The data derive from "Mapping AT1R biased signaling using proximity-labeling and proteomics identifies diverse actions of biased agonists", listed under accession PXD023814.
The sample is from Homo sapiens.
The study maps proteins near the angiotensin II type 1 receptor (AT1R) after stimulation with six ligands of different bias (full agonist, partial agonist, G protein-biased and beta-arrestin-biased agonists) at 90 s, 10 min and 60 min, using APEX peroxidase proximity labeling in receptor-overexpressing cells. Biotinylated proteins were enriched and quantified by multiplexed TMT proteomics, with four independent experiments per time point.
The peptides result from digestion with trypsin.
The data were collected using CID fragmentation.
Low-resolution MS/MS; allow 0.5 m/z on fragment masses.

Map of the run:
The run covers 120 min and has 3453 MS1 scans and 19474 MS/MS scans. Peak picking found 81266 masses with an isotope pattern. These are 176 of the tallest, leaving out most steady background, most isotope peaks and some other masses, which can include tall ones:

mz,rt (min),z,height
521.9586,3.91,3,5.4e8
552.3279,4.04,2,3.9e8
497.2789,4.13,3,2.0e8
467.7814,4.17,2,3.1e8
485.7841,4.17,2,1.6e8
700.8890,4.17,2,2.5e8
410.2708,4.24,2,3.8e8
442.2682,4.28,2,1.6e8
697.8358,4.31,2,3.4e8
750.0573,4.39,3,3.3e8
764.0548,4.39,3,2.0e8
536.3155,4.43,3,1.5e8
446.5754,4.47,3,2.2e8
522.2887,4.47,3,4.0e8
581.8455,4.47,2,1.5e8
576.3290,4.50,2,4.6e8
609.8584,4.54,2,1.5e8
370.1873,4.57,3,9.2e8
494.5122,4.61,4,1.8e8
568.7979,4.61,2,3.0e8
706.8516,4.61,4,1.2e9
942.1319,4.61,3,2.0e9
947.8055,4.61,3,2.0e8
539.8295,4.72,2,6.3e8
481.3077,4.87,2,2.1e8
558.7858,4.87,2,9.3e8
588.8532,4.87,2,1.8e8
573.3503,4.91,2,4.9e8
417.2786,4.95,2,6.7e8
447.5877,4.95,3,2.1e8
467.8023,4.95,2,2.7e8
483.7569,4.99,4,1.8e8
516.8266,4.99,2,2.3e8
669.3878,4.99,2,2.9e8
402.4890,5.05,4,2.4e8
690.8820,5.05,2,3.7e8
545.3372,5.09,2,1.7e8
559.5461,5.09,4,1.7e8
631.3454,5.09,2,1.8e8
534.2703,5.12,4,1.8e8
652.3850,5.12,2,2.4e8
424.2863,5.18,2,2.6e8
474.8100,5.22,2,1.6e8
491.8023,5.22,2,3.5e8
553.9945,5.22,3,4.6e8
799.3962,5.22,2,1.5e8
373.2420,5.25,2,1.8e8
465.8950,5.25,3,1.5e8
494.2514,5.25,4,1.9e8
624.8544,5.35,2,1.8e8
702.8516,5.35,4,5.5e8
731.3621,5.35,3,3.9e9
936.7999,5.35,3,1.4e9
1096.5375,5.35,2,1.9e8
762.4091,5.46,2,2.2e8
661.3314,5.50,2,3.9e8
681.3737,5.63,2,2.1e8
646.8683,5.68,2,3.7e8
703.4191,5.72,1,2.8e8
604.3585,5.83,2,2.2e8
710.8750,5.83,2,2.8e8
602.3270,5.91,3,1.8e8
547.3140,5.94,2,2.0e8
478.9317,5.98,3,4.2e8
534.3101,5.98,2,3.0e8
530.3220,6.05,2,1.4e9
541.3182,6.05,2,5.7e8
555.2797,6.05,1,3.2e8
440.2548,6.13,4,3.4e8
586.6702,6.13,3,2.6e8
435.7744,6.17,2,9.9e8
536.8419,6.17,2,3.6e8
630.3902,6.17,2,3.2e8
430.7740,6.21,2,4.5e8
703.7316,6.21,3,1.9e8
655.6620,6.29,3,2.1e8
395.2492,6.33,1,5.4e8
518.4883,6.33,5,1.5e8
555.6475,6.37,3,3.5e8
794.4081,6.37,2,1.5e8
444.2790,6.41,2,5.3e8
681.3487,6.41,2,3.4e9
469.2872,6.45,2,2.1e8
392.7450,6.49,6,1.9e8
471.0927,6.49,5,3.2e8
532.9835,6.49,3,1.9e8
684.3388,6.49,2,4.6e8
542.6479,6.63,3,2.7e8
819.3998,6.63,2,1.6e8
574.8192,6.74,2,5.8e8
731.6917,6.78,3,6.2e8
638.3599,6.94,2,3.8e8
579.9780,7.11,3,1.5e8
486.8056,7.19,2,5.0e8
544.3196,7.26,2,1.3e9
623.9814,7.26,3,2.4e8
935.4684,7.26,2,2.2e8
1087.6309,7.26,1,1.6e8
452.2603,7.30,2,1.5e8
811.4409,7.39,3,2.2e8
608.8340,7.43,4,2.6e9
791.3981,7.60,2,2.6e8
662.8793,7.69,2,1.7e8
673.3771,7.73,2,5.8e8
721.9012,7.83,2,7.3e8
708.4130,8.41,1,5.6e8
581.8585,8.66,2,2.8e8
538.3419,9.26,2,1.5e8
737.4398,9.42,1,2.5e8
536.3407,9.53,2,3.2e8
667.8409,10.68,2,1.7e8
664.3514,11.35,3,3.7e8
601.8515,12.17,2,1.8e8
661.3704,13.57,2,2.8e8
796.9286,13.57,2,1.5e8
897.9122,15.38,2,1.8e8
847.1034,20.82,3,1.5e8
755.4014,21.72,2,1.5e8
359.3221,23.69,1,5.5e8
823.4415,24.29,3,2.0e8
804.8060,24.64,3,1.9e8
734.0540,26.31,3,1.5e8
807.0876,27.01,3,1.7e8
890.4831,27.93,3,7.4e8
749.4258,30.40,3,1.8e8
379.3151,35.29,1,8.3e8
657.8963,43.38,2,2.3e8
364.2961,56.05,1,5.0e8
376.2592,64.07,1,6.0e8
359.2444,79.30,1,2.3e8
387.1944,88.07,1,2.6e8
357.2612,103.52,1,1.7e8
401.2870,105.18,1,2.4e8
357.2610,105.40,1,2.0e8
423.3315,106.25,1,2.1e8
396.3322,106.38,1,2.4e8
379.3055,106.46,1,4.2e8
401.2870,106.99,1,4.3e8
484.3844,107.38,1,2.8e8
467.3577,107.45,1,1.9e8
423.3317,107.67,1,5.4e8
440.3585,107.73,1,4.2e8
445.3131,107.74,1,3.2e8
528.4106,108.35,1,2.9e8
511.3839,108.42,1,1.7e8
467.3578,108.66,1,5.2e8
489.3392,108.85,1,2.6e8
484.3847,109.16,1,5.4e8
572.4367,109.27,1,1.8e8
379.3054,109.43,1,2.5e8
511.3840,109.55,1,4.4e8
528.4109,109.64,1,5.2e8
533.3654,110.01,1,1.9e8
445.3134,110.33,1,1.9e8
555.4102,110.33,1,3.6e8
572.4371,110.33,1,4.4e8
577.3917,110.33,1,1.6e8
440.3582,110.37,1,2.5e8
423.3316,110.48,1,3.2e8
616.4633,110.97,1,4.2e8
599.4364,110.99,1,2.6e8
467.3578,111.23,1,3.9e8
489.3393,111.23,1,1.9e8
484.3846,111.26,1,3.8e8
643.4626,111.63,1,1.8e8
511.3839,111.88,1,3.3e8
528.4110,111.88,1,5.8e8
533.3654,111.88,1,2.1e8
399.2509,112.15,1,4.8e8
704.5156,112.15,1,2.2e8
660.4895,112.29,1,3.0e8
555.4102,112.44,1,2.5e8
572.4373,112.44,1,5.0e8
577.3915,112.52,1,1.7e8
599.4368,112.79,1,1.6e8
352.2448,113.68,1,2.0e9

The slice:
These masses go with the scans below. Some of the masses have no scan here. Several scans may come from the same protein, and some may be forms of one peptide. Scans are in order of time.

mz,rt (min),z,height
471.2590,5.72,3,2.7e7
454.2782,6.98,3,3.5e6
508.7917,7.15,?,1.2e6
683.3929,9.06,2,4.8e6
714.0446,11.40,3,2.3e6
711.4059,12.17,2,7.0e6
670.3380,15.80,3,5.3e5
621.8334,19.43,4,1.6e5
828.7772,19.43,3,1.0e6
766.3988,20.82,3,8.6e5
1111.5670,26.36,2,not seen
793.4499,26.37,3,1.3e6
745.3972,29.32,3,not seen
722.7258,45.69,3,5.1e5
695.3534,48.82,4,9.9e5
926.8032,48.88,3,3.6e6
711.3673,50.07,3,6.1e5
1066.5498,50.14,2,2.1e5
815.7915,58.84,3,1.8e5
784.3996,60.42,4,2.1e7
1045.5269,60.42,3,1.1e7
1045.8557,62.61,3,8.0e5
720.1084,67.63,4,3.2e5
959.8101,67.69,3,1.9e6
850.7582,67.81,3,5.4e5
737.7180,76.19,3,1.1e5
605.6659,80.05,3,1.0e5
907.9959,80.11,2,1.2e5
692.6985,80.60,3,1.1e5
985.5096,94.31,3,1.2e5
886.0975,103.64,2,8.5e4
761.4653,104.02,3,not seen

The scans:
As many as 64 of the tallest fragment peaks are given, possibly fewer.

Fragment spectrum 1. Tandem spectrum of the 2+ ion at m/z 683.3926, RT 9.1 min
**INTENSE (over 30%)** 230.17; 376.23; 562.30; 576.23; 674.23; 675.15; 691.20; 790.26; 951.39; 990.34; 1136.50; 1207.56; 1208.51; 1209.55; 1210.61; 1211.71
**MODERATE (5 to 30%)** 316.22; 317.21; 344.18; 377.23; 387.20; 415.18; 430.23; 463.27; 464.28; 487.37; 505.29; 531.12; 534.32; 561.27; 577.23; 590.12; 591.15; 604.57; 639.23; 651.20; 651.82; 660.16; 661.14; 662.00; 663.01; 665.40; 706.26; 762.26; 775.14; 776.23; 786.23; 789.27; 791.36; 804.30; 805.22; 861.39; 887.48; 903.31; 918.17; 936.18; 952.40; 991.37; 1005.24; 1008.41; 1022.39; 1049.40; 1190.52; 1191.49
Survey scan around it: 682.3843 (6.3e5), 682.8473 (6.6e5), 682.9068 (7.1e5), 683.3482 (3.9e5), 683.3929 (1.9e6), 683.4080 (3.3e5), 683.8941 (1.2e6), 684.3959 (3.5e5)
Peak annotations: {"y1 +K[TMT6plex]": 376.23, "y2 +E": 505.29, "y3 +A": 576.23, "y4 +V": 675.15, "y5 +E": 804.30, "y6 +F": 951.39, "y7 +A": 1022.39, "b1 +[TMT6plex]-N": 344.18, "b2 +A": 415.18, "b3 +F": 562.30, "b4 +E": 691.20, "b5 +V": 790.26, "b6 +A": 861.39, "b7 +E": 990.34, "y5-H2O": 786.23, "a1": 316.22, "a2": 387.20, "a3": 534.32, "a5": 762.26, "parent-H2O(2+)": 674.23, "y1+i": 377.23, "y3+i": 577.23, "b5+i": 791.36, "y5+i": 805.22, "y6+i": 952.40, "b7+i": 991.37}
Candidate sequences:
#1 [TMT6plex]-NAFEVAEK[TMT6plex] (very strong, 99%)
From: Alpha-actinin-4 (ACTN4, O43707)

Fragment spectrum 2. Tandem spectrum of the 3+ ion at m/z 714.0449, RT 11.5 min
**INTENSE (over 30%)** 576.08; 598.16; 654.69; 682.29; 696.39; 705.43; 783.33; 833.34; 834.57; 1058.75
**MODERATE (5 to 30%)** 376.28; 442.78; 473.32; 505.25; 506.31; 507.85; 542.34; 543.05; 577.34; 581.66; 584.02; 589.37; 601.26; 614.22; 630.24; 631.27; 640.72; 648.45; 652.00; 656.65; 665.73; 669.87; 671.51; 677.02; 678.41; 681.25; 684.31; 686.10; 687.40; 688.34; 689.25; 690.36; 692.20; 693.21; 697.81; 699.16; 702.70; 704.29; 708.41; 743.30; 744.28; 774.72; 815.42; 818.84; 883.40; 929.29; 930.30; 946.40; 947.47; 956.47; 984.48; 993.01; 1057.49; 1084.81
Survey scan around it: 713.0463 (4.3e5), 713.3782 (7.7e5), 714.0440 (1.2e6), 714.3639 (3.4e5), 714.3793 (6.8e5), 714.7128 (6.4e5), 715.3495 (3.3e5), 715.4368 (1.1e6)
Peak annotations: {"y1 +K[TMT6plex]": 376.28, "y2 +E": 505.25, "y3 +A": 576.08, "y4 +Q": 704.29, "y5 +E": 833.34, "y6 +L": 946.40, "y7(2+) +H": 542.34, "y9(2+) +WQ": 699.16, "b5": 743.30, "b6 +W": 929.29, "b7 +Q": 1057.49, "b8(2+) +H": 598.16, "b9(2+) +L": 654.69, "b11(2+) +EQ": 783.33, "b12(2+) +A": 818.84, "y5-H2O": 815.42, "y2+i": 506.31, "b5+i": 744.28}
Candidate sequences:
#1 [TMT6plex]-DINNGWQHLEQAEK[TMT6plex] (very strong, 99%)
From: Alpha-actinin-4 (ACTN4, O43707)

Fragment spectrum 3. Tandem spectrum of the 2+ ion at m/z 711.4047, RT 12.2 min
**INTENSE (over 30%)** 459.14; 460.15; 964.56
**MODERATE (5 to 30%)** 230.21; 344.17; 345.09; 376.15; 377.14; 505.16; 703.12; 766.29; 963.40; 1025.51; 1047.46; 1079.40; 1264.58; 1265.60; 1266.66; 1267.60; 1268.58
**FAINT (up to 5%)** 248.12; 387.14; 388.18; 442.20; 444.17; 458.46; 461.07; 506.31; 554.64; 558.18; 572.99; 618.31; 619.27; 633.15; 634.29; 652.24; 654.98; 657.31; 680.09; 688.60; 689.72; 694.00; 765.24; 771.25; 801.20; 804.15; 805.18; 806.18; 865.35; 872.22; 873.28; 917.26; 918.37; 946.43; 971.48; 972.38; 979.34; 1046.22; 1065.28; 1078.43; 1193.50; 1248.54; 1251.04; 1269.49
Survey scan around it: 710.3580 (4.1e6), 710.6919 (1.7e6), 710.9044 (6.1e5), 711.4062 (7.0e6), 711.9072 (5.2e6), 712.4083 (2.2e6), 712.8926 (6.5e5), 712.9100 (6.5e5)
Peak annotations: {"y1 +K[TMT6plex]": 376.15, "y2 +E": 505.16, "y3 +L": 618.31, "y6 +PTF": 963.40, "y7 +D": 1078.43, "b1 +[TMT6plex]-N": 344.17, "b2 +D": 459.14, "b4 +PT": 657.31, "b6 +FL": 917.26, "parent-NH3(2+)": 703.12}
Candidate sequences:
#1 [TMT6plex]-NDPTFLEK[TMT6plex] (very strong, 99%)
From: MARVEL domain-containing protein 2 (MARVELD2, Q8N4S9)

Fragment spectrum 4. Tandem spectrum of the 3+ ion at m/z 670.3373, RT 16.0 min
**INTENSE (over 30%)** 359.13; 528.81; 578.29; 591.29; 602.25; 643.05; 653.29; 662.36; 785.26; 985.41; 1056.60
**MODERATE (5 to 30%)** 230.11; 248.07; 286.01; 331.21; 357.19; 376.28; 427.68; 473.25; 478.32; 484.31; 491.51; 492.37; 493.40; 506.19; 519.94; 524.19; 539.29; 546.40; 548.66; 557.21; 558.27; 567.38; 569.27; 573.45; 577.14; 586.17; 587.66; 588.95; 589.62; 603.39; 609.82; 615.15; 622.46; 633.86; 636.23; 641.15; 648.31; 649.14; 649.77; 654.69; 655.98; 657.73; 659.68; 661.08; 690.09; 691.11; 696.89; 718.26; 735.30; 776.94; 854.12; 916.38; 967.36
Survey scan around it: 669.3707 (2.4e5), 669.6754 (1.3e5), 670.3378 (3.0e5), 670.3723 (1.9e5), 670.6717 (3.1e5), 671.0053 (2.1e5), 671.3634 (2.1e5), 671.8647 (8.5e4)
Peak annotations: none
Candidate sequences: unassigned

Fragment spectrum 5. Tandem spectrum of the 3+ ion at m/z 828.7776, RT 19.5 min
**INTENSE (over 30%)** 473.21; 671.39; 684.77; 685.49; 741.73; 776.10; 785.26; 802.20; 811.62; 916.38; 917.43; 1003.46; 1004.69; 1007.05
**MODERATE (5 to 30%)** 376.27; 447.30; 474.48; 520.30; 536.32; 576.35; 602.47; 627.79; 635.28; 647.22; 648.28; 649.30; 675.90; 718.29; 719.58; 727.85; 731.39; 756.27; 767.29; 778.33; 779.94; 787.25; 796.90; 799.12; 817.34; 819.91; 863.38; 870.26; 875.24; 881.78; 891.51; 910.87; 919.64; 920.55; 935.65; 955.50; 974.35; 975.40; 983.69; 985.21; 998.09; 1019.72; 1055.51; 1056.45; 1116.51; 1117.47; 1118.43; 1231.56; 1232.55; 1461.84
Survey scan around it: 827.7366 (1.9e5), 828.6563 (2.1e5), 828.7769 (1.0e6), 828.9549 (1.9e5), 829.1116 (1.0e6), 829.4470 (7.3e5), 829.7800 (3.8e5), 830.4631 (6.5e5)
Peak annotations: {"y1 +K[TMT6plex]": 376.27, "y2 +A": 447.30, "y3 +E": 576.35, "y4 +A": 647.22, "y5 +A": 718.29, "y7 +PT": 916.38, "y8 +S": 1003.46, "y9 +L": 1116.51, "y10(2+) +H": 627.79, "y13(2+) +SGL": 756.27, "y17(3+)": 671.39, "b2 +[TMT6plex]-QD": 473.21, "b6": 974.35, "b9 +SGL": 1231.56, "b10(2+) +H": 684.77, "b11(2+) +L": 741.73, "b12(2+) +S": 785.26, "b15(2+) +PTA": 919.64, "b17(2+) +AE": 1019.72, "b10-H2O(2+)": 675.90, "b12-H2O(2+)": 776.10, "a5": 817.34, "b6+i": 975.40, "y9+i": 1117.47}
Candidate sequences:
#1 [TMT6plex]-QDPFQESGLHLSPTAAEAK[TMT6plex] (very strong, 99%)
From: Na(+)/H(+) exchange regulatory cofactor NHE-RF2 (NHERF2, Q15599)

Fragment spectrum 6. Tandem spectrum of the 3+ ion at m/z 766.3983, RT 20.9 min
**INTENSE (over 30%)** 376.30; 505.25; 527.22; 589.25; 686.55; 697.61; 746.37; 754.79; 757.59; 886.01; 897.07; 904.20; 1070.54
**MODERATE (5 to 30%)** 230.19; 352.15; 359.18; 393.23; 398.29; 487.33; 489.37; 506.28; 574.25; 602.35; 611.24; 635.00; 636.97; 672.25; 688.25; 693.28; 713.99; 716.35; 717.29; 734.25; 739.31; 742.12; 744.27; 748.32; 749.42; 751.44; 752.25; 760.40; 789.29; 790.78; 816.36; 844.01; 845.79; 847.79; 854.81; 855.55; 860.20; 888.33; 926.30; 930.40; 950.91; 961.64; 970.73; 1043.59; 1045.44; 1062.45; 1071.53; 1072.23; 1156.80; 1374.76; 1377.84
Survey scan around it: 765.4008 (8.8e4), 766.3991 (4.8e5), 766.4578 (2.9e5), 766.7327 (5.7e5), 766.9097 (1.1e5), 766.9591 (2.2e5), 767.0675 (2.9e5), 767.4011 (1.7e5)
Peak annotations: {"y1 +K[TMT6plex]": 376.30, "y2 +E": 505.25, "y7": 1045.44, "y10(2+) +IVN": 686.55, "y11(2+) +D[Cation:Na]": 754.79, "y13(2+) +AE": 854.81, "b3 +[TMT6plex]-MLD": 589.25, "b5 +AE": 789.29, "b6 +D[Cation:Na]": 926.30, "b12(2+)": 790.78, "b14(2+) +PD": 897.07, "b15(2+) +E": 961.64, "y2-H2O": 487.33, "y3-H2O": 602.35, "y1-NH3 or y4(2+)": 359.18, "parent-H2O(3+)": 760.40, "y2+i": 506.28}
Candidate sequences:
#1 [TMT6plex]-MLDAEDIVNTARPDEK[TMT6plex] and a sodium ion in place of a proton (+21.982 Da), position not fixed by the fragments (weak, 40%)
#2 something else (weak, 60%)
From: Alpha-actinin-4 (ACTN4, O43707), if the peptide is right

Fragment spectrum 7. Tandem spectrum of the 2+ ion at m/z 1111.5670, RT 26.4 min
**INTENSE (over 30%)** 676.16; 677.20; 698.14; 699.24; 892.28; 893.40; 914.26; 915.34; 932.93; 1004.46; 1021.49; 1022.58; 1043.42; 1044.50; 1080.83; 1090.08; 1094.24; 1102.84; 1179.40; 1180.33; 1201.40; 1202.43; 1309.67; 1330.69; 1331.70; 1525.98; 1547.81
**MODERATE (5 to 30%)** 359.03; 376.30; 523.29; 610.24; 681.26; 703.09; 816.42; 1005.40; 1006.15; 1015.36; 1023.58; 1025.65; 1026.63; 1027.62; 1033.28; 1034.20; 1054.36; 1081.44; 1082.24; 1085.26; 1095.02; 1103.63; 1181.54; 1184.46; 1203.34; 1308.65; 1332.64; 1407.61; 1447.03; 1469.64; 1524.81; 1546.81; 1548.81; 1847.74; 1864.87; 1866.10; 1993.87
Peak annotations: {"y1 +K[TMT6plex]": 376.30, "y2 +F": 523.29, "y3 +S": 610.24, "y4 +A": 681.26, "y7 +QVI": 1021.49, "y10 +TAD": 1308.65, "y12 +TD[Cation:Na]": 1546.81, "y15(2+) +TTD": 932.93, "b1 +[TMT6plex]-E": 359.03, "b4 +TTD": 676.16, "b6 +TD[Cation:Na]": 914.26, "b7 +T": 1015.36, "b9 +AD": 1201.40, "y7-NH3": 1004.46, "parent-H2O(2+)": 1102.84, "b4+i": 677.20, "y7-NH3+i": 1005.40, "b9+i": 1202.43}
Candidate sequences:
#1 [TMT6plex]-ETTDTDTADQVIASFK[TMT6plex] with a sodium ion in place of a proton (+21.982 Da); the site is not settled (strong, 90%)
From: Alpha-actinin-4 (ACTN4, O43707)

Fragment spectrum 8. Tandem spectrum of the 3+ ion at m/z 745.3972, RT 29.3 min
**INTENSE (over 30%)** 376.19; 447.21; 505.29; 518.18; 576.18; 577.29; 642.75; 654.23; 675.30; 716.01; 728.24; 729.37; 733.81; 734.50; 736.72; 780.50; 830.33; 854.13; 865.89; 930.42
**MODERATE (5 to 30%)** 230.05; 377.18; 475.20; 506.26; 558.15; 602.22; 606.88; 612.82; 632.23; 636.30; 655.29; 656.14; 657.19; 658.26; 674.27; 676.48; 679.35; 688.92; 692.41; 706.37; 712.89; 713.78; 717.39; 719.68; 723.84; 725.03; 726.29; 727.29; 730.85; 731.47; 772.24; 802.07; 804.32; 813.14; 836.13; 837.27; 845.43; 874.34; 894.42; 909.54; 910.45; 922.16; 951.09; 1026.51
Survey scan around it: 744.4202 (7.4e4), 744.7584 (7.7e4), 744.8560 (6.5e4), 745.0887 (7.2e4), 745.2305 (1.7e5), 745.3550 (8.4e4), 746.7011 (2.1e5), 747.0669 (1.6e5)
Relative to scan 1, the neutral mass is about 868.40 Da heavier. Shared peaks include that scan's y1, y2, y3, y4 and y5.
Peak annotations: {"y1 +K[TMT6plex]": 376.19, "y2 +E": 505.29, "y3 +A": 576.18, "y4 +V": 675.30, "y5 +E": 804.32, "b4": 656.14, "b9(2+)": 606.88, "b10(2+) +A": 642.75, "b11(2+) +F": 716.01, "b12(2+) +E": 780.50, "b13(2+) +V": 830.33, "b14(2+) +A": 865.89, "b15(2+) +E": 930.42, "y1+i": 377.18, "y2+i": 506.26, "y3+i": 577.29}
Candidate sequences:
#1 [TMT6plex]-DDPVTNLNNAFEVAEK[TMT6plex] (strong, 90%)
From: Alpha-actinin-4 (ACTN4, O43707)

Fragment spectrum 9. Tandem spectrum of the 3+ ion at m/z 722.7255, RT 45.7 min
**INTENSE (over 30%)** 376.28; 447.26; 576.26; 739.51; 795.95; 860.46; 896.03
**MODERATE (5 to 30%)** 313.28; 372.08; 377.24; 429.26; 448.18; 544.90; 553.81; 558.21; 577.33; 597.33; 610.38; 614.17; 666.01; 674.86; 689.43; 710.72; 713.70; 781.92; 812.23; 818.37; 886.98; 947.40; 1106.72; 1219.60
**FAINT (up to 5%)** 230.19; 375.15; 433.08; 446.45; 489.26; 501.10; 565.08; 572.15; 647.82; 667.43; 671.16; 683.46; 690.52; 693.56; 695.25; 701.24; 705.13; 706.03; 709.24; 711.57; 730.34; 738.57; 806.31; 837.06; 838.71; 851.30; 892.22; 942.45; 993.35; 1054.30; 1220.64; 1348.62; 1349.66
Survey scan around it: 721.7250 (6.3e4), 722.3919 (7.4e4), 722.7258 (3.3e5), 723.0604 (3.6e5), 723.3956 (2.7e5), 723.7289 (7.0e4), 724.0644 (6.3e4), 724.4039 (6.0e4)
Peak annotations: {"y1 +K[TMT6plex]": 376.28, "y2 +A": 447.26, "y3 +E": 576.26, "y4 +I": 689.43, "y5 +E": 818.37, "y6 +E": 947.40, "b3 +[TMT6plex]-M[Oxidation]TS": 565.08, "b6 +TPE": 892.22, "b7 +T": 993.35, "b8 +L": 1106.72, "b8(2+)": 553.81, "b9 +L": 1219.60, "b9(2+)": 610.38, "b10 +E": 1348.62, "b10(2+)": 674.86, "b11(2+) +E": 739.51, "b12(2+) +I": 795.95, "b13(2+) +E": 860.46, "y2-H2O": 429.26, "y3-H2O": 558.21, "b8-H2O(2+)": 544.90, "b11-H2O(2+)": 730.34, "b10-H2O(2+) or b4": 666.01, "y2+i": 448.18, "y3+i": 577.33, "y4+i": 690.52, "b9+i": 1220.64, "b10+i": 1349.66}
Candidate sequences:
#1 [TMT6plex]-M[Oxidation]TSTPETLLEEIEAK[TMT6plex] (very strong, 99%)
From: Regulator of nonsense transcripts 3B (UPF3B, Q9BZI7)

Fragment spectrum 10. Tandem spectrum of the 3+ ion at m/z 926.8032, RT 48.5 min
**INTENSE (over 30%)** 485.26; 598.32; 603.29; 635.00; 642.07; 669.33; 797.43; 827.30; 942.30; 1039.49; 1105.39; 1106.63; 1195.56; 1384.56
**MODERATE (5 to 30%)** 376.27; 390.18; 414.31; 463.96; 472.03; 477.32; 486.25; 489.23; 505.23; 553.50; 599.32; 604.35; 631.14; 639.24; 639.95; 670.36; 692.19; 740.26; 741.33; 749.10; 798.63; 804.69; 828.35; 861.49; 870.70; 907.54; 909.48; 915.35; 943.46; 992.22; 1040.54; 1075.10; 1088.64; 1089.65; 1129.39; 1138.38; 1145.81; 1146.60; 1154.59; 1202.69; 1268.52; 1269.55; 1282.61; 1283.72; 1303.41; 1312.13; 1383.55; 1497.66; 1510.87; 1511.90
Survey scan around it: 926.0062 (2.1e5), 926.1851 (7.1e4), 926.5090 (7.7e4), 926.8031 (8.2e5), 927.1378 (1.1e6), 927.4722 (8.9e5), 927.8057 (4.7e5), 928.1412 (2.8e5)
Peak annotations: {"y3 +NTR": 390.18, "y4 +V": 489.23, "y5 +N": 603.29, "y6 +H": 740.26, "y7 +S": 827.30, "y8 +D": 942.30, "y9 +Y": 1105.39, "y10 +Y": 1268.52, "y10(2+)": 635.00, "y11 +D": 1383.55, "y11(2+)": 692.19, "y12(2+) +L": 749.10, "b3 +[TMT6plex]-IAA": 485.26, "b4 +I": 598.32, "b5 +A": 669.33, "b6 +Q": 797.43, "b8 +EL": 1039.49, "b10 +NE": 1282.61, "b12 +LD": 1510.87, "b17(2+)": 1088.64, "b18(2+) +N": 1145.81, "b19(2+) +V": 1195.56, "y14-H2O(2+)": 861.49, "b7-NH3": 909.48, "b2 or y7(2+)": 414.31, "b3+i": 486.25, "b4+i": 599.32, "y5+i": 604.35, "b5+i": 670.36, "y7+i": 828.35, "y8+i": 943.46, "b8+i": 1040.54, "b10+i": 1283.72, "b12+i": 1511.90}
Candidate sequences:
#1 [TMT6plex]-IAAIAQELNELDYYDSHNVNTR (very strong, 99%)
From: Alpha-actinin-4 (ACTN4, O43707)

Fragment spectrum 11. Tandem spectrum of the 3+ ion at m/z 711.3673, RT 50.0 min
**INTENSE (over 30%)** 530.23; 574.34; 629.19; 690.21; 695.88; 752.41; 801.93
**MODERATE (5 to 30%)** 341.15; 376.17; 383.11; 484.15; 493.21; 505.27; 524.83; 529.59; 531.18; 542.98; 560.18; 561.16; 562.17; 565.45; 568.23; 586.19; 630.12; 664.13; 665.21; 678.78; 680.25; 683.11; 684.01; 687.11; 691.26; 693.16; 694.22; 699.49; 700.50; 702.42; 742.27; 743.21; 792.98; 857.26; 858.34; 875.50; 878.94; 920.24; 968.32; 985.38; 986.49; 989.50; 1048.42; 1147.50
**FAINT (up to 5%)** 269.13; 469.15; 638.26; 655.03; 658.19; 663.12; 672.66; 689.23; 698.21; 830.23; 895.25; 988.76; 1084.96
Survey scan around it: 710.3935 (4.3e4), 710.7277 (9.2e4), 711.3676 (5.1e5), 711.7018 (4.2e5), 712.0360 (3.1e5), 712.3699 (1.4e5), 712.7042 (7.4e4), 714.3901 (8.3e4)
Peak annotations: {"y2 +LH": 269.13, "y3 +N": 383.11, "y4 +F": 530.23, "y5 +V": 629.19, "y6 +L": 742.27, "y7 +D": 857.26, "y8 +Q": 985.38, "y8(2+)": 493.21, "y9(2+) +V": 542.98, "y11(2+) +DQ": 664.13, "b3 +[TMT6plex]-ETT": 561.16, "b6 +FPD": 920.24, "b7 +Q": 1048.42, "b7(2+)": 524.83, "b8 +V": 1147.50, "b8(2+)": 574.34, "b9(2+) +Q": 638.26, "b10(2+) +D": 695.88, "b11(2+) +L": 752.41, "b12(2+) +V": 801.93, "b13(2+) +F": 875.50, "y8-NH3": 968.32, "y8-H2O(2+)": 484.15, "b4-H2O": 690.21, "b8-H2O(2+)": 565.45, "b12-H2O(2+)": 792.98, "a4": 680.25, "y4+i": 531.18, "b3+i": 562.17, "y5+i": 630.12, "b4-H2O+i": 691.26, "y6+i": 743.21, "y7+i": 858.34, "y8+i": 986.49}
Candidate sequences:
#1 [TMT6plex]-ETTFPDQVQDLVFNLH (very strong, 99%)
From: Dedicator of cytokinesis protein 7 (DOCK7, Q96N67)

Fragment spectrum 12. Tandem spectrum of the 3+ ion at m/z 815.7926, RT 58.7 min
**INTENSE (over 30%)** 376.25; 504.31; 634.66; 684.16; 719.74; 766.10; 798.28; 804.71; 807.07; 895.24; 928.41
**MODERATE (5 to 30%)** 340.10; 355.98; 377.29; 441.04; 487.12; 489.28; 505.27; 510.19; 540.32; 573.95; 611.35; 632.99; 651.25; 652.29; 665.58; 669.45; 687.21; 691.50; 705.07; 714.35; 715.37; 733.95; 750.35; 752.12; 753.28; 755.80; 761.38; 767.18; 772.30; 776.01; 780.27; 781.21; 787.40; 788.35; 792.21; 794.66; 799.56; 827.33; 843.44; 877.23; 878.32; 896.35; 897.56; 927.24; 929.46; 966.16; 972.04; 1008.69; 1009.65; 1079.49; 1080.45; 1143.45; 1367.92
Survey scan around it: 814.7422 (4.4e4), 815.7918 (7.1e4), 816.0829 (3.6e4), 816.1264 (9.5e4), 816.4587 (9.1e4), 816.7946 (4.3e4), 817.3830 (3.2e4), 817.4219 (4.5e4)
Peak annotations: {"y1 +K[TMT6plex]": 376.25, "y2 +Q": 504.31, "y3 +M[Oxidation]": 651.25, "y4 +D": 766.10, "y5 +E": 895.24, "y7 +AI": 1079.49, "y7(2+)": 540.32, "b4": 714.35, "b5 +L": 827.33, "b6 +T": 928.41, "b9(2+) +PIE": 634.66, "b10(2+) +V": 684.16, "b11(2+) +A": 719.74, "b12(2+) +I": 776.01, "y2-NH3": 487.12, "y5-H2O": 877.23, "y1+i": 377.29, "y3+i": 652.29, "y4+i": 767.18, "y5-H2O+i": 878.32, "y5+i": 896.35, "b6+i": 929.46}
Candidate sequences:
#1 [TMT6plex]-EEIILTPIEVAIEDM[Oxidation]QK[TMT6plex] (very strong, 99%)
From: Dedicator of cytokinesis protein 7 (DOCK7, Q96N67)

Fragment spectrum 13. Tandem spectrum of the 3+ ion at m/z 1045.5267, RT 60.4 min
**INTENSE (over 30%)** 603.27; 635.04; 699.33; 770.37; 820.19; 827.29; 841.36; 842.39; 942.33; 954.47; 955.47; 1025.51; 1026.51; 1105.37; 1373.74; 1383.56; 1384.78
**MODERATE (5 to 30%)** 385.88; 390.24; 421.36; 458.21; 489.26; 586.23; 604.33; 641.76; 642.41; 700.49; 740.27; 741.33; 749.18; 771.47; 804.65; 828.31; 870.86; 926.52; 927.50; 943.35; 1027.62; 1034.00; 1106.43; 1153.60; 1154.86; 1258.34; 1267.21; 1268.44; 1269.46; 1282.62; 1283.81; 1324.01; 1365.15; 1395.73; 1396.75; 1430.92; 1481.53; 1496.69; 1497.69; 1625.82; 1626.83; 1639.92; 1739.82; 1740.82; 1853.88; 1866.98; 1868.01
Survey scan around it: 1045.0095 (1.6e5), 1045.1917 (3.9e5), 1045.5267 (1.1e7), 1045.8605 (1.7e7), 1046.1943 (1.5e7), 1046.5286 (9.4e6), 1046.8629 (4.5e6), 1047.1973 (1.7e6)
Against scan 10, this peptide measures about 356.17 Da heavier. The peaks in common include that scan's y5, y6, y7, y8, y9, y10, y11 and y12(2+). Shifted by that mass: scan 10's b3 to 841.36 (b6 here), b4 to 954.47 (b7 here), b5 to 1025.51 (b8 here), b6 to 1153.60 (b9 here), b8 to 1395.73 (b11 here).
Peak annotations: {"y3 +NTR": 390.24, "y4 +V": 489.26, "y5 +N": 603.27, "y6 +H": 740.27, "y7 +S": 827.29, "y8 +D": 942.33, "y9 +Y": 1105.37, "y10 +Y": 1268.44, "y11 +D": 1383.56, "y12 +L": 1496.69, "y12(2+)": 749.18, "y14(2+) +NE": 870.86, "b2 +[TMT6plex]-VE": 458.21, "b3 +Q": 586.23, "b4 +I": 699.33, "b5 +A": 770.37, "b5(2+)": 385.88, "b6 +A": 841.36, "b6(2+)": 421.36, "b7 +I": 954.47, "b8 +A": 1025.51, "b9 +Q": 1153.60, "b10 +E": 1282.62, "b10(2+)": 641.76, "b11 +L": 1395.73, "b13(2+) +NE": 820.19, "b15 +LD": 1866.98, "b18(2+) +YYD": 1154.86, "b21(2+) +SHN": 1324.01, "a7": 926.52, "y5+i": 604.33, "b4+i": 700.49, "y6+i": 741.33, "b5+i": 771.47, "y7+i": 828.31, "b6+i": 842.39, "y8+i": 943.35, "b7+i": 955.47, "b8+i": 1026.51, "y9+i": 1106.43, "y10+i": 1269.46, "b11+i": 1396.75, "y12+i": 1497.69}
Candidate sequences:
#1 [TMT6plex]-VEQIAAIAQELNELDYYDSHNVNTR (very strong, 99%)
From: Alpha-actinin-4 (ACTN4, O43707)

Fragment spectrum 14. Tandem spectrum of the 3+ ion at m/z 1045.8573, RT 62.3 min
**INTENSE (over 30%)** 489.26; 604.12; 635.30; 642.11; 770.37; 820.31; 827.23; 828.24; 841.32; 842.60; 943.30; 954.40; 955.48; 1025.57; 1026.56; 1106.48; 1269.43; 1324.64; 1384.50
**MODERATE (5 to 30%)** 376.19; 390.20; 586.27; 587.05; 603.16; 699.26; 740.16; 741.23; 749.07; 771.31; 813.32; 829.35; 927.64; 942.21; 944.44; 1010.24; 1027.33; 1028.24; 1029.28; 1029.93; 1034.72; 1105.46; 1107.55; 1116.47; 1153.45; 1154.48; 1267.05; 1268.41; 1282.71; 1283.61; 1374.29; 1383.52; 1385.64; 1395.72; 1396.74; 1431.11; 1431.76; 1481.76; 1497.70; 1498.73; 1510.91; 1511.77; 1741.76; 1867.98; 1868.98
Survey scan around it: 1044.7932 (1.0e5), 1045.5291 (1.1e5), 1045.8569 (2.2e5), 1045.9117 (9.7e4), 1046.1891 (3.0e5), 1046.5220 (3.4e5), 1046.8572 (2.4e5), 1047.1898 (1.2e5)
Relative to scan 13, this peptide measures about 0.99 Da heavier. The peaks in common include scan 13's b9, b10, b11, b13(2+), b18(2+), y3, y4 and y12(2+).
Peak annotations: {"y3 +NTR": 390.20, "y4 +V": 489.26, "y5 +N[Deamidated]": 604.12, "y6 +H": 741.23, "y7 +S": 828.24, "y8 +D": 943.30, "y9 +Y": 1106.48, "y10 +Y": 1269.43, "y10(2+)": 635.30, "y11 +D": 1384.50, "y12 +L": 1497.70, "y12(2+)": 749.07, "y15(2+) +LNE": 927.64, "b3 +[TMT6plex]-VEQ": 586.27, "b4 +I": 699.26, "b5 +A": 770.37, "b6 +A": 841.32, "b7 +I": 954.40, "b8 +A": 1025.57, "b9 +Q": 1153.45, "b10 +E": 1282.71, "b11 +L": 1395.72, "b13(2+) +NE": 820.31, "b18(2+)": 1154.48, "b21(2+) +SHN[Deamidated]": 1324.64, "b23(2+) +VN": 1431.11, "y21(3+) or a6": 813.32, "b5+i": 771.31, "y7+i": 829.35, "y8+i": 944.44, "b7+i": 955.48, "b8+i": 1026.56, "y9+i": 1107.55, "b10+i": 1283.61, "y11+i": 1385.64, "y12+i": 1498.73}
Candidate sequences:
#1 [TMT6plex]-VEQIAAIAQELNELDYYDSHN[Deamidated]VNTR (moderate, 80%)
#2 [TMT6plex]-VEQIAAIAQELN[Deamidated]ELDYYDSHNVNTR (very weak, 15%)
Same sequence; the site is what is uncertain.
From: Alpha-actinin-4 (ACTN4, O43707)

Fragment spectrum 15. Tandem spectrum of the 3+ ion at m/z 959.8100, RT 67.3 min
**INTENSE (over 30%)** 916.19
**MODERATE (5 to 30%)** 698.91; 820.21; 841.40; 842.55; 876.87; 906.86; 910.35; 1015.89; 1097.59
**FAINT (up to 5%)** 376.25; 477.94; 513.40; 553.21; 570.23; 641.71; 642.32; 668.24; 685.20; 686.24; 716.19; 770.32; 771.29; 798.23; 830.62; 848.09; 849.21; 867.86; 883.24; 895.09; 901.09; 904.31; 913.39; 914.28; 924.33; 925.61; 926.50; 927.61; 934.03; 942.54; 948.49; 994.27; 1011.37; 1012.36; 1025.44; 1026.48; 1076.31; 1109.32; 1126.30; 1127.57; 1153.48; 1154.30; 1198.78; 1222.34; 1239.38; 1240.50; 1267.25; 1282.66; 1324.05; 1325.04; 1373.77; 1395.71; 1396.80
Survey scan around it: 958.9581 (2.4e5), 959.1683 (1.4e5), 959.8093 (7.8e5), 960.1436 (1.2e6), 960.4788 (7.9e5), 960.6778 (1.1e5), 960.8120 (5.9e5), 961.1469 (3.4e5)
Compared with scan 13, the neutral mass is about 257.15 Da lighter. Recurring here: scan 13's b5, b6, b8, b11, b13(2+) and b21(2+). Shifted by that mass: that scan's y8 to 685.20 (y6 here), y10 to 1011.37 (y8 here), y11 to 1126.30 (y9 here).
Peak annotations: {"y6": 685.20, "y8 +YY": 1011.37, "y9 +D": 1126.30, "b5": 770.32, "b6 +A": 841.40, "b8 +IA": 1025.44, "b11 +QEL": 1395.71, "b13(2+) +NE": 820.21, "b15(2+) +LD": 934.03, "b21(2+)": 1324.05, "y6+i": 686.24, "b5+i": 771.29, "b6+i": 842.55, "y8+i": 1012.36, "b8+i": 1026.48}
Candidate sequences:
#1 [TMT6plex]-VEQIAAIAQELNELDYYDSHNVN (strong, 90%)
From: Alpha-actinin-4 (ACTN4, O43707)

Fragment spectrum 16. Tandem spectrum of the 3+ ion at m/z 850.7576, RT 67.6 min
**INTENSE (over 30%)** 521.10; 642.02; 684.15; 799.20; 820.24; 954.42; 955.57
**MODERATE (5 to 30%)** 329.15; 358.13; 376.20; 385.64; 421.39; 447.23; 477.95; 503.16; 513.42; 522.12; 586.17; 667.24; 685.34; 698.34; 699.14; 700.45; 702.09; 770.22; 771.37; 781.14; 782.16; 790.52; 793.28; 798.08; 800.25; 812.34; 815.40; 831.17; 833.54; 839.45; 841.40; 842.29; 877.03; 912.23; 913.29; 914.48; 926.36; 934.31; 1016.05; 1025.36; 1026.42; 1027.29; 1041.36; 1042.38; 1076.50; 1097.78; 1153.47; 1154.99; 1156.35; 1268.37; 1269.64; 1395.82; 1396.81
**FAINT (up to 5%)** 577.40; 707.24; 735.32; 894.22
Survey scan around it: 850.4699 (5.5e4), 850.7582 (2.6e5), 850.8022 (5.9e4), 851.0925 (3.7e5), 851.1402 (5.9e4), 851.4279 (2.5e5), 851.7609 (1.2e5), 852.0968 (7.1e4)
Against scan 15, the neutral mass is about 327.16 Da lighter. The peaks in common include scan 15's b5, b6, b8, b11, b13(2+) and b15(2+). Moved by the same mass: scan 15's y6 to 358.13 (y3 here), y8 to 684.15 (y5 here), y9 to 799.20 (y6 here).
Peak annotations: {"y3 +DSH": 358.13, "y4 +Y": 521.10, "y5 +Y": 684.15, "y6 +D": 799.20, "y7 +L": 912.23, "y8 +E": 1041.36, "y10 +LN": 1268.37, "y11(2+) +E": 699.14, "y16(2+)": 926.36, "b1 +[TMT6plex]-V": 329.15, "b3 +EQ": 586.17, "b5 +IA": 770.22, "b6 +A": 841.40, "b7 +I": 954.42, "b8 +A": 1025.36, "b8(2+)": 513.42, "b9 +Q": 1153.47, "b10(2+) +E": 642.02, "b11 +L": 1395.82, "b11(2+)": 698.34, "b13(2+) +NE": 820.24, "b15(2+) +LD": 934.31, "b18(2+) +YYD": 1154.99, "y4-H2O": 503.16, "y6-H2O": 781.14, "y7-H2O": 894.22, "y4+i": 522.12, "y5+i": 685.34, "b5+i": 771.37, "y6+i": 800.25, "y8+i": 1042.38}
Candidate sequences:
#1 [TMT6plex]-VEQIAAIAQELNELDYYDSH (very strong, 99%)
From: Alpha-actinin-4 (ACTN4, O43707)

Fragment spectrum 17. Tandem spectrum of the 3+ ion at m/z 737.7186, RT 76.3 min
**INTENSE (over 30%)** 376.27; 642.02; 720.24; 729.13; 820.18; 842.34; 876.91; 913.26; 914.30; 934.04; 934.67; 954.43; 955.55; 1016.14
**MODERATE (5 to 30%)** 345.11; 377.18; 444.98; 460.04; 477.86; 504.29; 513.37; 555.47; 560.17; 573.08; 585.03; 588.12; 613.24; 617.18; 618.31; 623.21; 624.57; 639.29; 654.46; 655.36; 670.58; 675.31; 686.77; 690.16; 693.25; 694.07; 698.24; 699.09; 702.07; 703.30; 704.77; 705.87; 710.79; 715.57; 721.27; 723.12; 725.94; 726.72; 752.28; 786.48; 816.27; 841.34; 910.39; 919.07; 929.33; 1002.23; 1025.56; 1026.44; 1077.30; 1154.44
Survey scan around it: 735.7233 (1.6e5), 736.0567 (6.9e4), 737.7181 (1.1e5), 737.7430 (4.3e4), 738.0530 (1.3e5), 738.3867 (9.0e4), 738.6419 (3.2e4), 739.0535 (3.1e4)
Against scan 16, this peptide measures about 339.12 Da lighter. Shared peaks include that scan's b6, b7, b8, b8(2+), b10(2+), b11(2+), b13(2+) and b15(2+). Shifted by that mass: that scan's y5 to 345.11 (y2 here), y6 to 460.04 (y3 here), y7 to 573.08 (y4 here), y8 to 702.07 (y5 here), y10 to 929.33 (y7 here).
Peak annotations: {"y2 +YY": 345.11, "y3 +D": 460.04, "y4 +L": 573.08, "y5 +E": 702.07, "y6 +N": 816.27, "y7 +L": 929.33, "b6": 841.34, "b7 +I": 954.43, "b8 +A": 1025.56, "b8(2+)": 513.37, "b10(2+) +QE": 642.02, "b11(2+) +L": 698.24, "b13(2+) +NE": 820.18, "b14(2+) +L": 876.91, "b15(2+) +D": 934.04, "b5-H2O": 752.28, "b7+i": 955.55}
Candidate sequences:
#1 [TMT6plex]-VEQIAAIAQELNELDYY (strong, 90%)
From: Alpha-actinin-4 (ACTN4, O43707) (or a close relative)

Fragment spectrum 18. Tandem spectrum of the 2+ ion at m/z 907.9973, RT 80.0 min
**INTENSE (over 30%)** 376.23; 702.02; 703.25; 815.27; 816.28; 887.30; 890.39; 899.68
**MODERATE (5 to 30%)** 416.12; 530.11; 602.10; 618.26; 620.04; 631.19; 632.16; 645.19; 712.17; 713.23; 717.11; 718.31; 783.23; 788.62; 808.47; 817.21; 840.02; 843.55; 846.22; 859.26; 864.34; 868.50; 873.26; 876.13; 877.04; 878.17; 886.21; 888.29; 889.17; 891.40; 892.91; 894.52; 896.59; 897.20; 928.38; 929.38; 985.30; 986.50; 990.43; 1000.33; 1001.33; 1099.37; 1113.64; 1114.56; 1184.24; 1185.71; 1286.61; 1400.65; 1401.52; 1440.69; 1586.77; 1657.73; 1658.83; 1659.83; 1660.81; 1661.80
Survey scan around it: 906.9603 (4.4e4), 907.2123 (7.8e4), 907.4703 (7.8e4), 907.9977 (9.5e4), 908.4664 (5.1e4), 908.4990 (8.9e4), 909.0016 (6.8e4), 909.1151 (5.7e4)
Peak annotations: {"y5": 717.11, "y7 +GL": 887.30, "y8 +I": 1000.33, "b1 +[TMT6plex]-W": 416.12, "b2 +N": 530.11, "b3 +T": 631.19, "b4 +A": 702.02, "b5 +L": 815.27, "b6 +I": 928.38, "b7 +G": 985.30, "parent-NH3(2+)": 899.68, "y7+i": 888.29, "b6+i": 929.38, "b7+i": 986.50}
Candidate sequences:
#1 [TMT6plex]-WNTALIGLMTYFR (very strong, 99%)
From: Pre-mRNA-processing-splicing factor 8 (PRPF8, Q6P2Q9)

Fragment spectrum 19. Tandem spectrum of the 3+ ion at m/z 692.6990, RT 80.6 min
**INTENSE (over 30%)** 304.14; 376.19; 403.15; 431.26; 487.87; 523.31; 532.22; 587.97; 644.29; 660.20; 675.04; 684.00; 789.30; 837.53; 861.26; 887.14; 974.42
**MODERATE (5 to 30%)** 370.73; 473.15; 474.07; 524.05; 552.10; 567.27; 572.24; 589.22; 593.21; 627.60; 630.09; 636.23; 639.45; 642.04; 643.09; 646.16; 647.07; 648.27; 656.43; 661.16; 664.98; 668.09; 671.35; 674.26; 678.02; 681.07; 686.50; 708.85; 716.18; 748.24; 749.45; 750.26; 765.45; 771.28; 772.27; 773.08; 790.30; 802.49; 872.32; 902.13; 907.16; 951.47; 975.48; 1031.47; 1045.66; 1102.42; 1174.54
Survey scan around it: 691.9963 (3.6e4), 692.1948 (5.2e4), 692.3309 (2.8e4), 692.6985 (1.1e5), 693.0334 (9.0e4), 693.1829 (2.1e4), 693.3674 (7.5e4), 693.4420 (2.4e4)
Peak annotations: {"y2 +ER": 304.14, "y3 +V": 403.15, "y4 +E": 532.22, "y5 +Q": 660.20, "y6 +E": 789.30, "y8 +EL": 1031.47, "y9 +A": 1102.42, "y11(2+) +LL": 664.98, "b4": 748.24, "b5 +L": 861.26, "b6 +L": 974.42, "b6(2+)": 487.87, "b7(2+) +A": 523.31, "b8 +E": 1174.54, "b8(2+)": 587.97, "b9(2+) +L": 644.29, "b10(2+) +E": 708.85, "b12(2+) +QE": 837.53, "b13(2+) +V": 887.14, "b14(2+) +E": 951.47, "y6-H2O": 771.28, "y6-NH3": 772.27, "y5+i": 661.16, "y6+i": 790.30, "b6+i": 975.48}
Candidate sequences:
#1 [TMT6plex]-DFQQLLAELEQEVER (very strong, 99%)
From: 2-oxoglutarate and iron-dependent oxygenase domain-containing protein 2 (OGFOD2, Q6N063)

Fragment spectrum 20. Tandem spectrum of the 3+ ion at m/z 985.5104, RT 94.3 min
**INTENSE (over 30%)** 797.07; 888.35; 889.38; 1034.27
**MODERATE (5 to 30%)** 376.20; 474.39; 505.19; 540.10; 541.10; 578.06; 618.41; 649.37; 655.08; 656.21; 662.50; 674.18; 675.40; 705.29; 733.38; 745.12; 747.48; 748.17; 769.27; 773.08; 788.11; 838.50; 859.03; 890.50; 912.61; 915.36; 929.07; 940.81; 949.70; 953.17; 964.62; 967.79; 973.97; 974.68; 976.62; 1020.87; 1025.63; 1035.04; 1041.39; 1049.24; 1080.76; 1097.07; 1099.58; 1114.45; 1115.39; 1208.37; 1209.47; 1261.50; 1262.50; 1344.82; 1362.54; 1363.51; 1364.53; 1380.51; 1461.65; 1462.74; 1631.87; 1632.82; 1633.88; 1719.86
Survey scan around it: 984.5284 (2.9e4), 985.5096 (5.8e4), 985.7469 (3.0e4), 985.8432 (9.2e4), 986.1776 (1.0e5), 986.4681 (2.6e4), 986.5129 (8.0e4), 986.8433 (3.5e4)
Peak annotations: {"y4": 540.10, "y5 +D": 655.08, "y7 +FI": 915.36, "y9 +QA": 1114.45, "y10 +F": 1261.50, "y11 +T": 1362.54, "y12 +V": 1461.65, "y18(2+)": 1034.27, "b4": 674.18, "b6 +VD": 888.35, "b8 +PN": 1099.58, "b10(2+) +HS": 662.50, "b11 +G": 1380.51, "b12(2+) +L": 747.48, "b13(2+) +V": 797.07, "b17(2+)": 1020.87, "b20(2+) +FID": 1208.37, "b11-NH3": 1363.51, "b14-H2O(2+)": 838.50, "b6+i": 889.38, "y9+i": 1115.39, "b11-NH3+i": 1364.53}
Candidate sequences:
#1 [TMT6plex]-IMSLVDPNHSGLVTFQAFIDFMSR (very strong, 99%)
From: Alpha-actinin-4 (ACTN4, O43707)

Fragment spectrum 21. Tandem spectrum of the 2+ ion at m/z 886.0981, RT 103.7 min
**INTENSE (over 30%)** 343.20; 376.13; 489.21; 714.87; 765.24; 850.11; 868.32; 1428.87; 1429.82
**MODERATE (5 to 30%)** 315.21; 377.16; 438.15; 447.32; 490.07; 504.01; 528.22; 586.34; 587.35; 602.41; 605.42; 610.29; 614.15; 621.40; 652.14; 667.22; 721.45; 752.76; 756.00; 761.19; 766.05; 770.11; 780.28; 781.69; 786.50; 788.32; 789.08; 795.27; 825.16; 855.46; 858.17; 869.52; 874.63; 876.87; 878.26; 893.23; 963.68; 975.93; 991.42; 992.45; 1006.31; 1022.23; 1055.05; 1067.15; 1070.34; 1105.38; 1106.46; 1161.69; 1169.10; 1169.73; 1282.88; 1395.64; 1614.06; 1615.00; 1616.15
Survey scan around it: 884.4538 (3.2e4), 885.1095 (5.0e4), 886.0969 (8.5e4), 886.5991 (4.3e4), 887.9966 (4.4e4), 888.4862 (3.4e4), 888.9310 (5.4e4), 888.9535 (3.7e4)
Peak annotations: {"y1 +K[TMT6plex]": 376.13, "y2 +L": 489.21, "y3 +L": 602.41, "y4 +Y": 765.24, "y5 +I": 878.26, "y6 +I": 991.42, "y8 +GI": 1161.69, "y11 +PGL": 1428.87, "y11(2+)": 714.87, "b1 +[TMT6plex]-L": 343.20, "b4 +PGL": 610.29, "b5 +G": 667.22, "b6 +I": 780.28, "b9 +IIY": 1169.73, "b10 +L": 1282.88, "b11 +L": 1395.64, "a1": 315.21, "parent-H2O(2+)": 876.87, "y1+i": 377.16, "y2+i": 490.07, "y4+i": 766.05, "y6+i": 992.45, "y11+i": 1429.82}
Candidate sequences:
#1 [TMT6plex]-LPGLGIIIYLLK[TMT6plex] (very strong, 99%)
From: Nuclear pore complex protein Nup205 (NUP205, Q92621)

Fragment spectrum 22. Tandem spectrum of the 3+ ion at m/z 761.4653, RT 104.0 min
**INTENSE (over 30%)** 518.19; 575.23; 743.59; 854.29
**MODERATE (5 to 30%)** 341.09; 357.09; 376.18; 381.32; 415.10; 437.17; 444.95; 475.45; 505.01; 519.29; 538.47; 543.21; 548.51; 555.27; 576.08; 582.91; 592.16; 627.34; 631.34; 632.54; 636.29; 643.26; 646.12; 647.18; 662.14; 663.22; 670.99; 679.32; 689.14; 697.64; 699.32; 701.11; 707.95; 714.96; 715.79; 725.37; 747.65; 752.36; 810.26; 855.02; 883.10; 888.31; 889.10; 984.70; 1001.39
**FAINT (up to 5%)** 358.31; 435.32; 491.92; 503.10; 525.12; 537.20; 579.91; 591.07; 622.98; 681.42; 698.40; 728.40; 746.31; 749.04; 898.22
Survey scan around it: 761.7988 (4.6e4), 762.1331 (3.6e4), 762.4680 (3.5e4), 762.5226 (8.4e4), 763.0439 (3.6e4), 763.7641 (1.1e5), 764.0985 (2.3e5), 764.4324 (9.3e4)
Peak annotations: {"y4": 518.19, "y5 +G": 575.23, "y6 +A": 646.12, "y8 +QN": 888.31, "y9 +L": 1001.39, "b8(2+)": 548.51, "b14(2+)": 854.29, "b15(2+) +G": 883.10, "b10-H2O(2+)": 632.54, "y4+i": 519.29, "y5+i": 576.08, "y6+i": 647.18}
Candidate sequences:
#1 [TMT6plex]-VVSLQLLLSVLQNAGPVFR (strong, 90%)
From: Brefeldin A-inhibited guanine nucleotide-exchange protein 2 (ARFGEF2, Q9Y6D5)

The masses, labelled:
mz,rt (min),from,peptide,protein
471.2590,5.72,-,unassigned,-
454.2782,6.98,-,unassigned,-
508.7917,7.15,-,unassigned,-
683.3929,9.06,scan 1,[TMT6plex]-NAFEVAEK[TMT6plex],ACTN4
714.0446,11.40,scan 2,[TMT6plex]-DINNGWQHLEQAEK[TMT6plex],ACTN4
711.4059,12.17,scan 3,[TMT6plex]-NDPTFLEK[TMT6plex],MARVELD2
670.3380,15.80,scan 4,unassigned,-
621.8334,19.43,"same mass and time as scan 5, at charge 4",[TMT6plex]-QDPFQESGLHLSPTAAEAK[TMT6plex],NHERF2
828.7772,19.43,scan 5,[TMT6plex]-QDPFQESGLHLSPTAAEAK[TMT6plex],NHERF2
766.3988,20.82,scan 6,"[TMT6plex]-MLDAEDIVNTARPDEK[TMT6plex], carrying a sodium ion in place of a proton (+21.982 Da) at an undetermined site (only a guess)","ACTN4, if the peptide is right"
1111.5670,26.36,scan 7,"[TMT6plex]-ETTDTDTADQVIASFK[TMT6plex] and a sodium ion in place of a proton (+21.982 Da), position not fixed by the fragments",ACTN4
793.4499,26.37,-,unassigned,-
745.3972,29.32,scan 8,[TMT6plex]-DDPVTNLNNAFEVAEK[TMT6plex],ACTN4
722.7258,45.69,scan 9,[TMT6plex]-M[Oxidation]TSTPETLLEEIEAK[TMT6plex],UPF3B
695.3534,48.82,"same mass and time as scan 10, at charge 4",[TMT6plex]-IAAIAQELNELDYYDSHNVNTR,ACTN4
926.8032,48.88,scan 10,[TMT6plex]-IAAIAQELNELDYYDSHNVNTR,ACTN4
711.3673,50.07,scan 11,[TMT6plex]-ETTFPDQVQDLVFNLH,DOCK7
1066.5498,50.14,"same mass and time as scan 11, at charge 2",[TMT6plex]-ETTFPDQVQDLVFNLH,DOCK7
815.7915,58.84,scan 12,[TMT6plex]-EEIILTPIEVAIEDM[Oxidation]QK[TMT6plex],DOCK7
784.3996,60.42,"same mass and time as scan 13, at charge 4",[TMT6plex]-VEQIAAIAQELNELDYYDSHNVNTR,ACTN4
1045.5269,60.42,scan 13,[TMT6plex]-VEQIAAIAQELNELDYYDSHNVNTR,ACTN4
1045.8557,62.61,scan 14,[TMT6plex]-VEQIAAIAQELNELDYYDSHN[Deamidated]VNTR (site uncertain),ACTN4
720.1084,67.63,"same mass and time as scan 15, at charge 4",[TMT6plex]-VEQIAAIAQELNELDYYDSHNVN,ACTN4
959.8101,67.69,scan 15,[TMT6plex]-VEQIAAIAQELNELDYYDSHNVN,ACTN4
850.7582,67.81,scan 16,[TMT6plex]-VEQIAAIAQELNELDYYDSH,ACTN4
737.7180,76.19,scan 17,[TMT6plex]-VEQIAAIAQELNELDYY,ACTN4 (or a close relative)
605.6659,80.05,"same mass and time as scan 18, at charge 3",[TMT6plex]-WNTALIGLMTYFR,PRPF8
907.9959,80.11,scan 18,[TMT6plex]-WNTALIGLMTYFR,PRPF8
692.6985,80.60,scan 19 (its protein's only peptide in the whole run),[TMT6plex]-DFQQLLAELEQEVER,OGFOD2 (rests on one peptide)
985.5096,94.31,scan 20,[TMT6plex]-IMSLVDPNHSGLVTFQAFIDFMSR,ACTN4
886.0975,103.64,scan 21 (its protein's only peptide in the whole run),[TMT6plex]-LPGLGIIIYLLK[TMT6plex],NUP205 (rests on one peptide)
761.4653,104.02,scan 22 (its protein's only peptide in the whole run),[TMT6plex]-VVSLQLLLSVLQNAGPVFR,ARFGEF2 (rests on one peptide)

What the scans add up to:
- Scans 1, 2, 7, 8, 10, 13, 14, 15, 16, 17 and 20: 10 peptides of Alpha-actinin-4 (ACTN4, O43707). These scans cover residues 218-233, 382-395, 470-494 and 814-853 of its 911 residues. 1 of the peptides could also come from a close relative. Scan 6 may belong here too.
- Scans 11 and 12: 2 peptides of Dedicator of cytokinesis protein 7 (DOCK7, Q96N67). These scans cover residues 1635-1650 and 1986-2002 of its 2140 residues.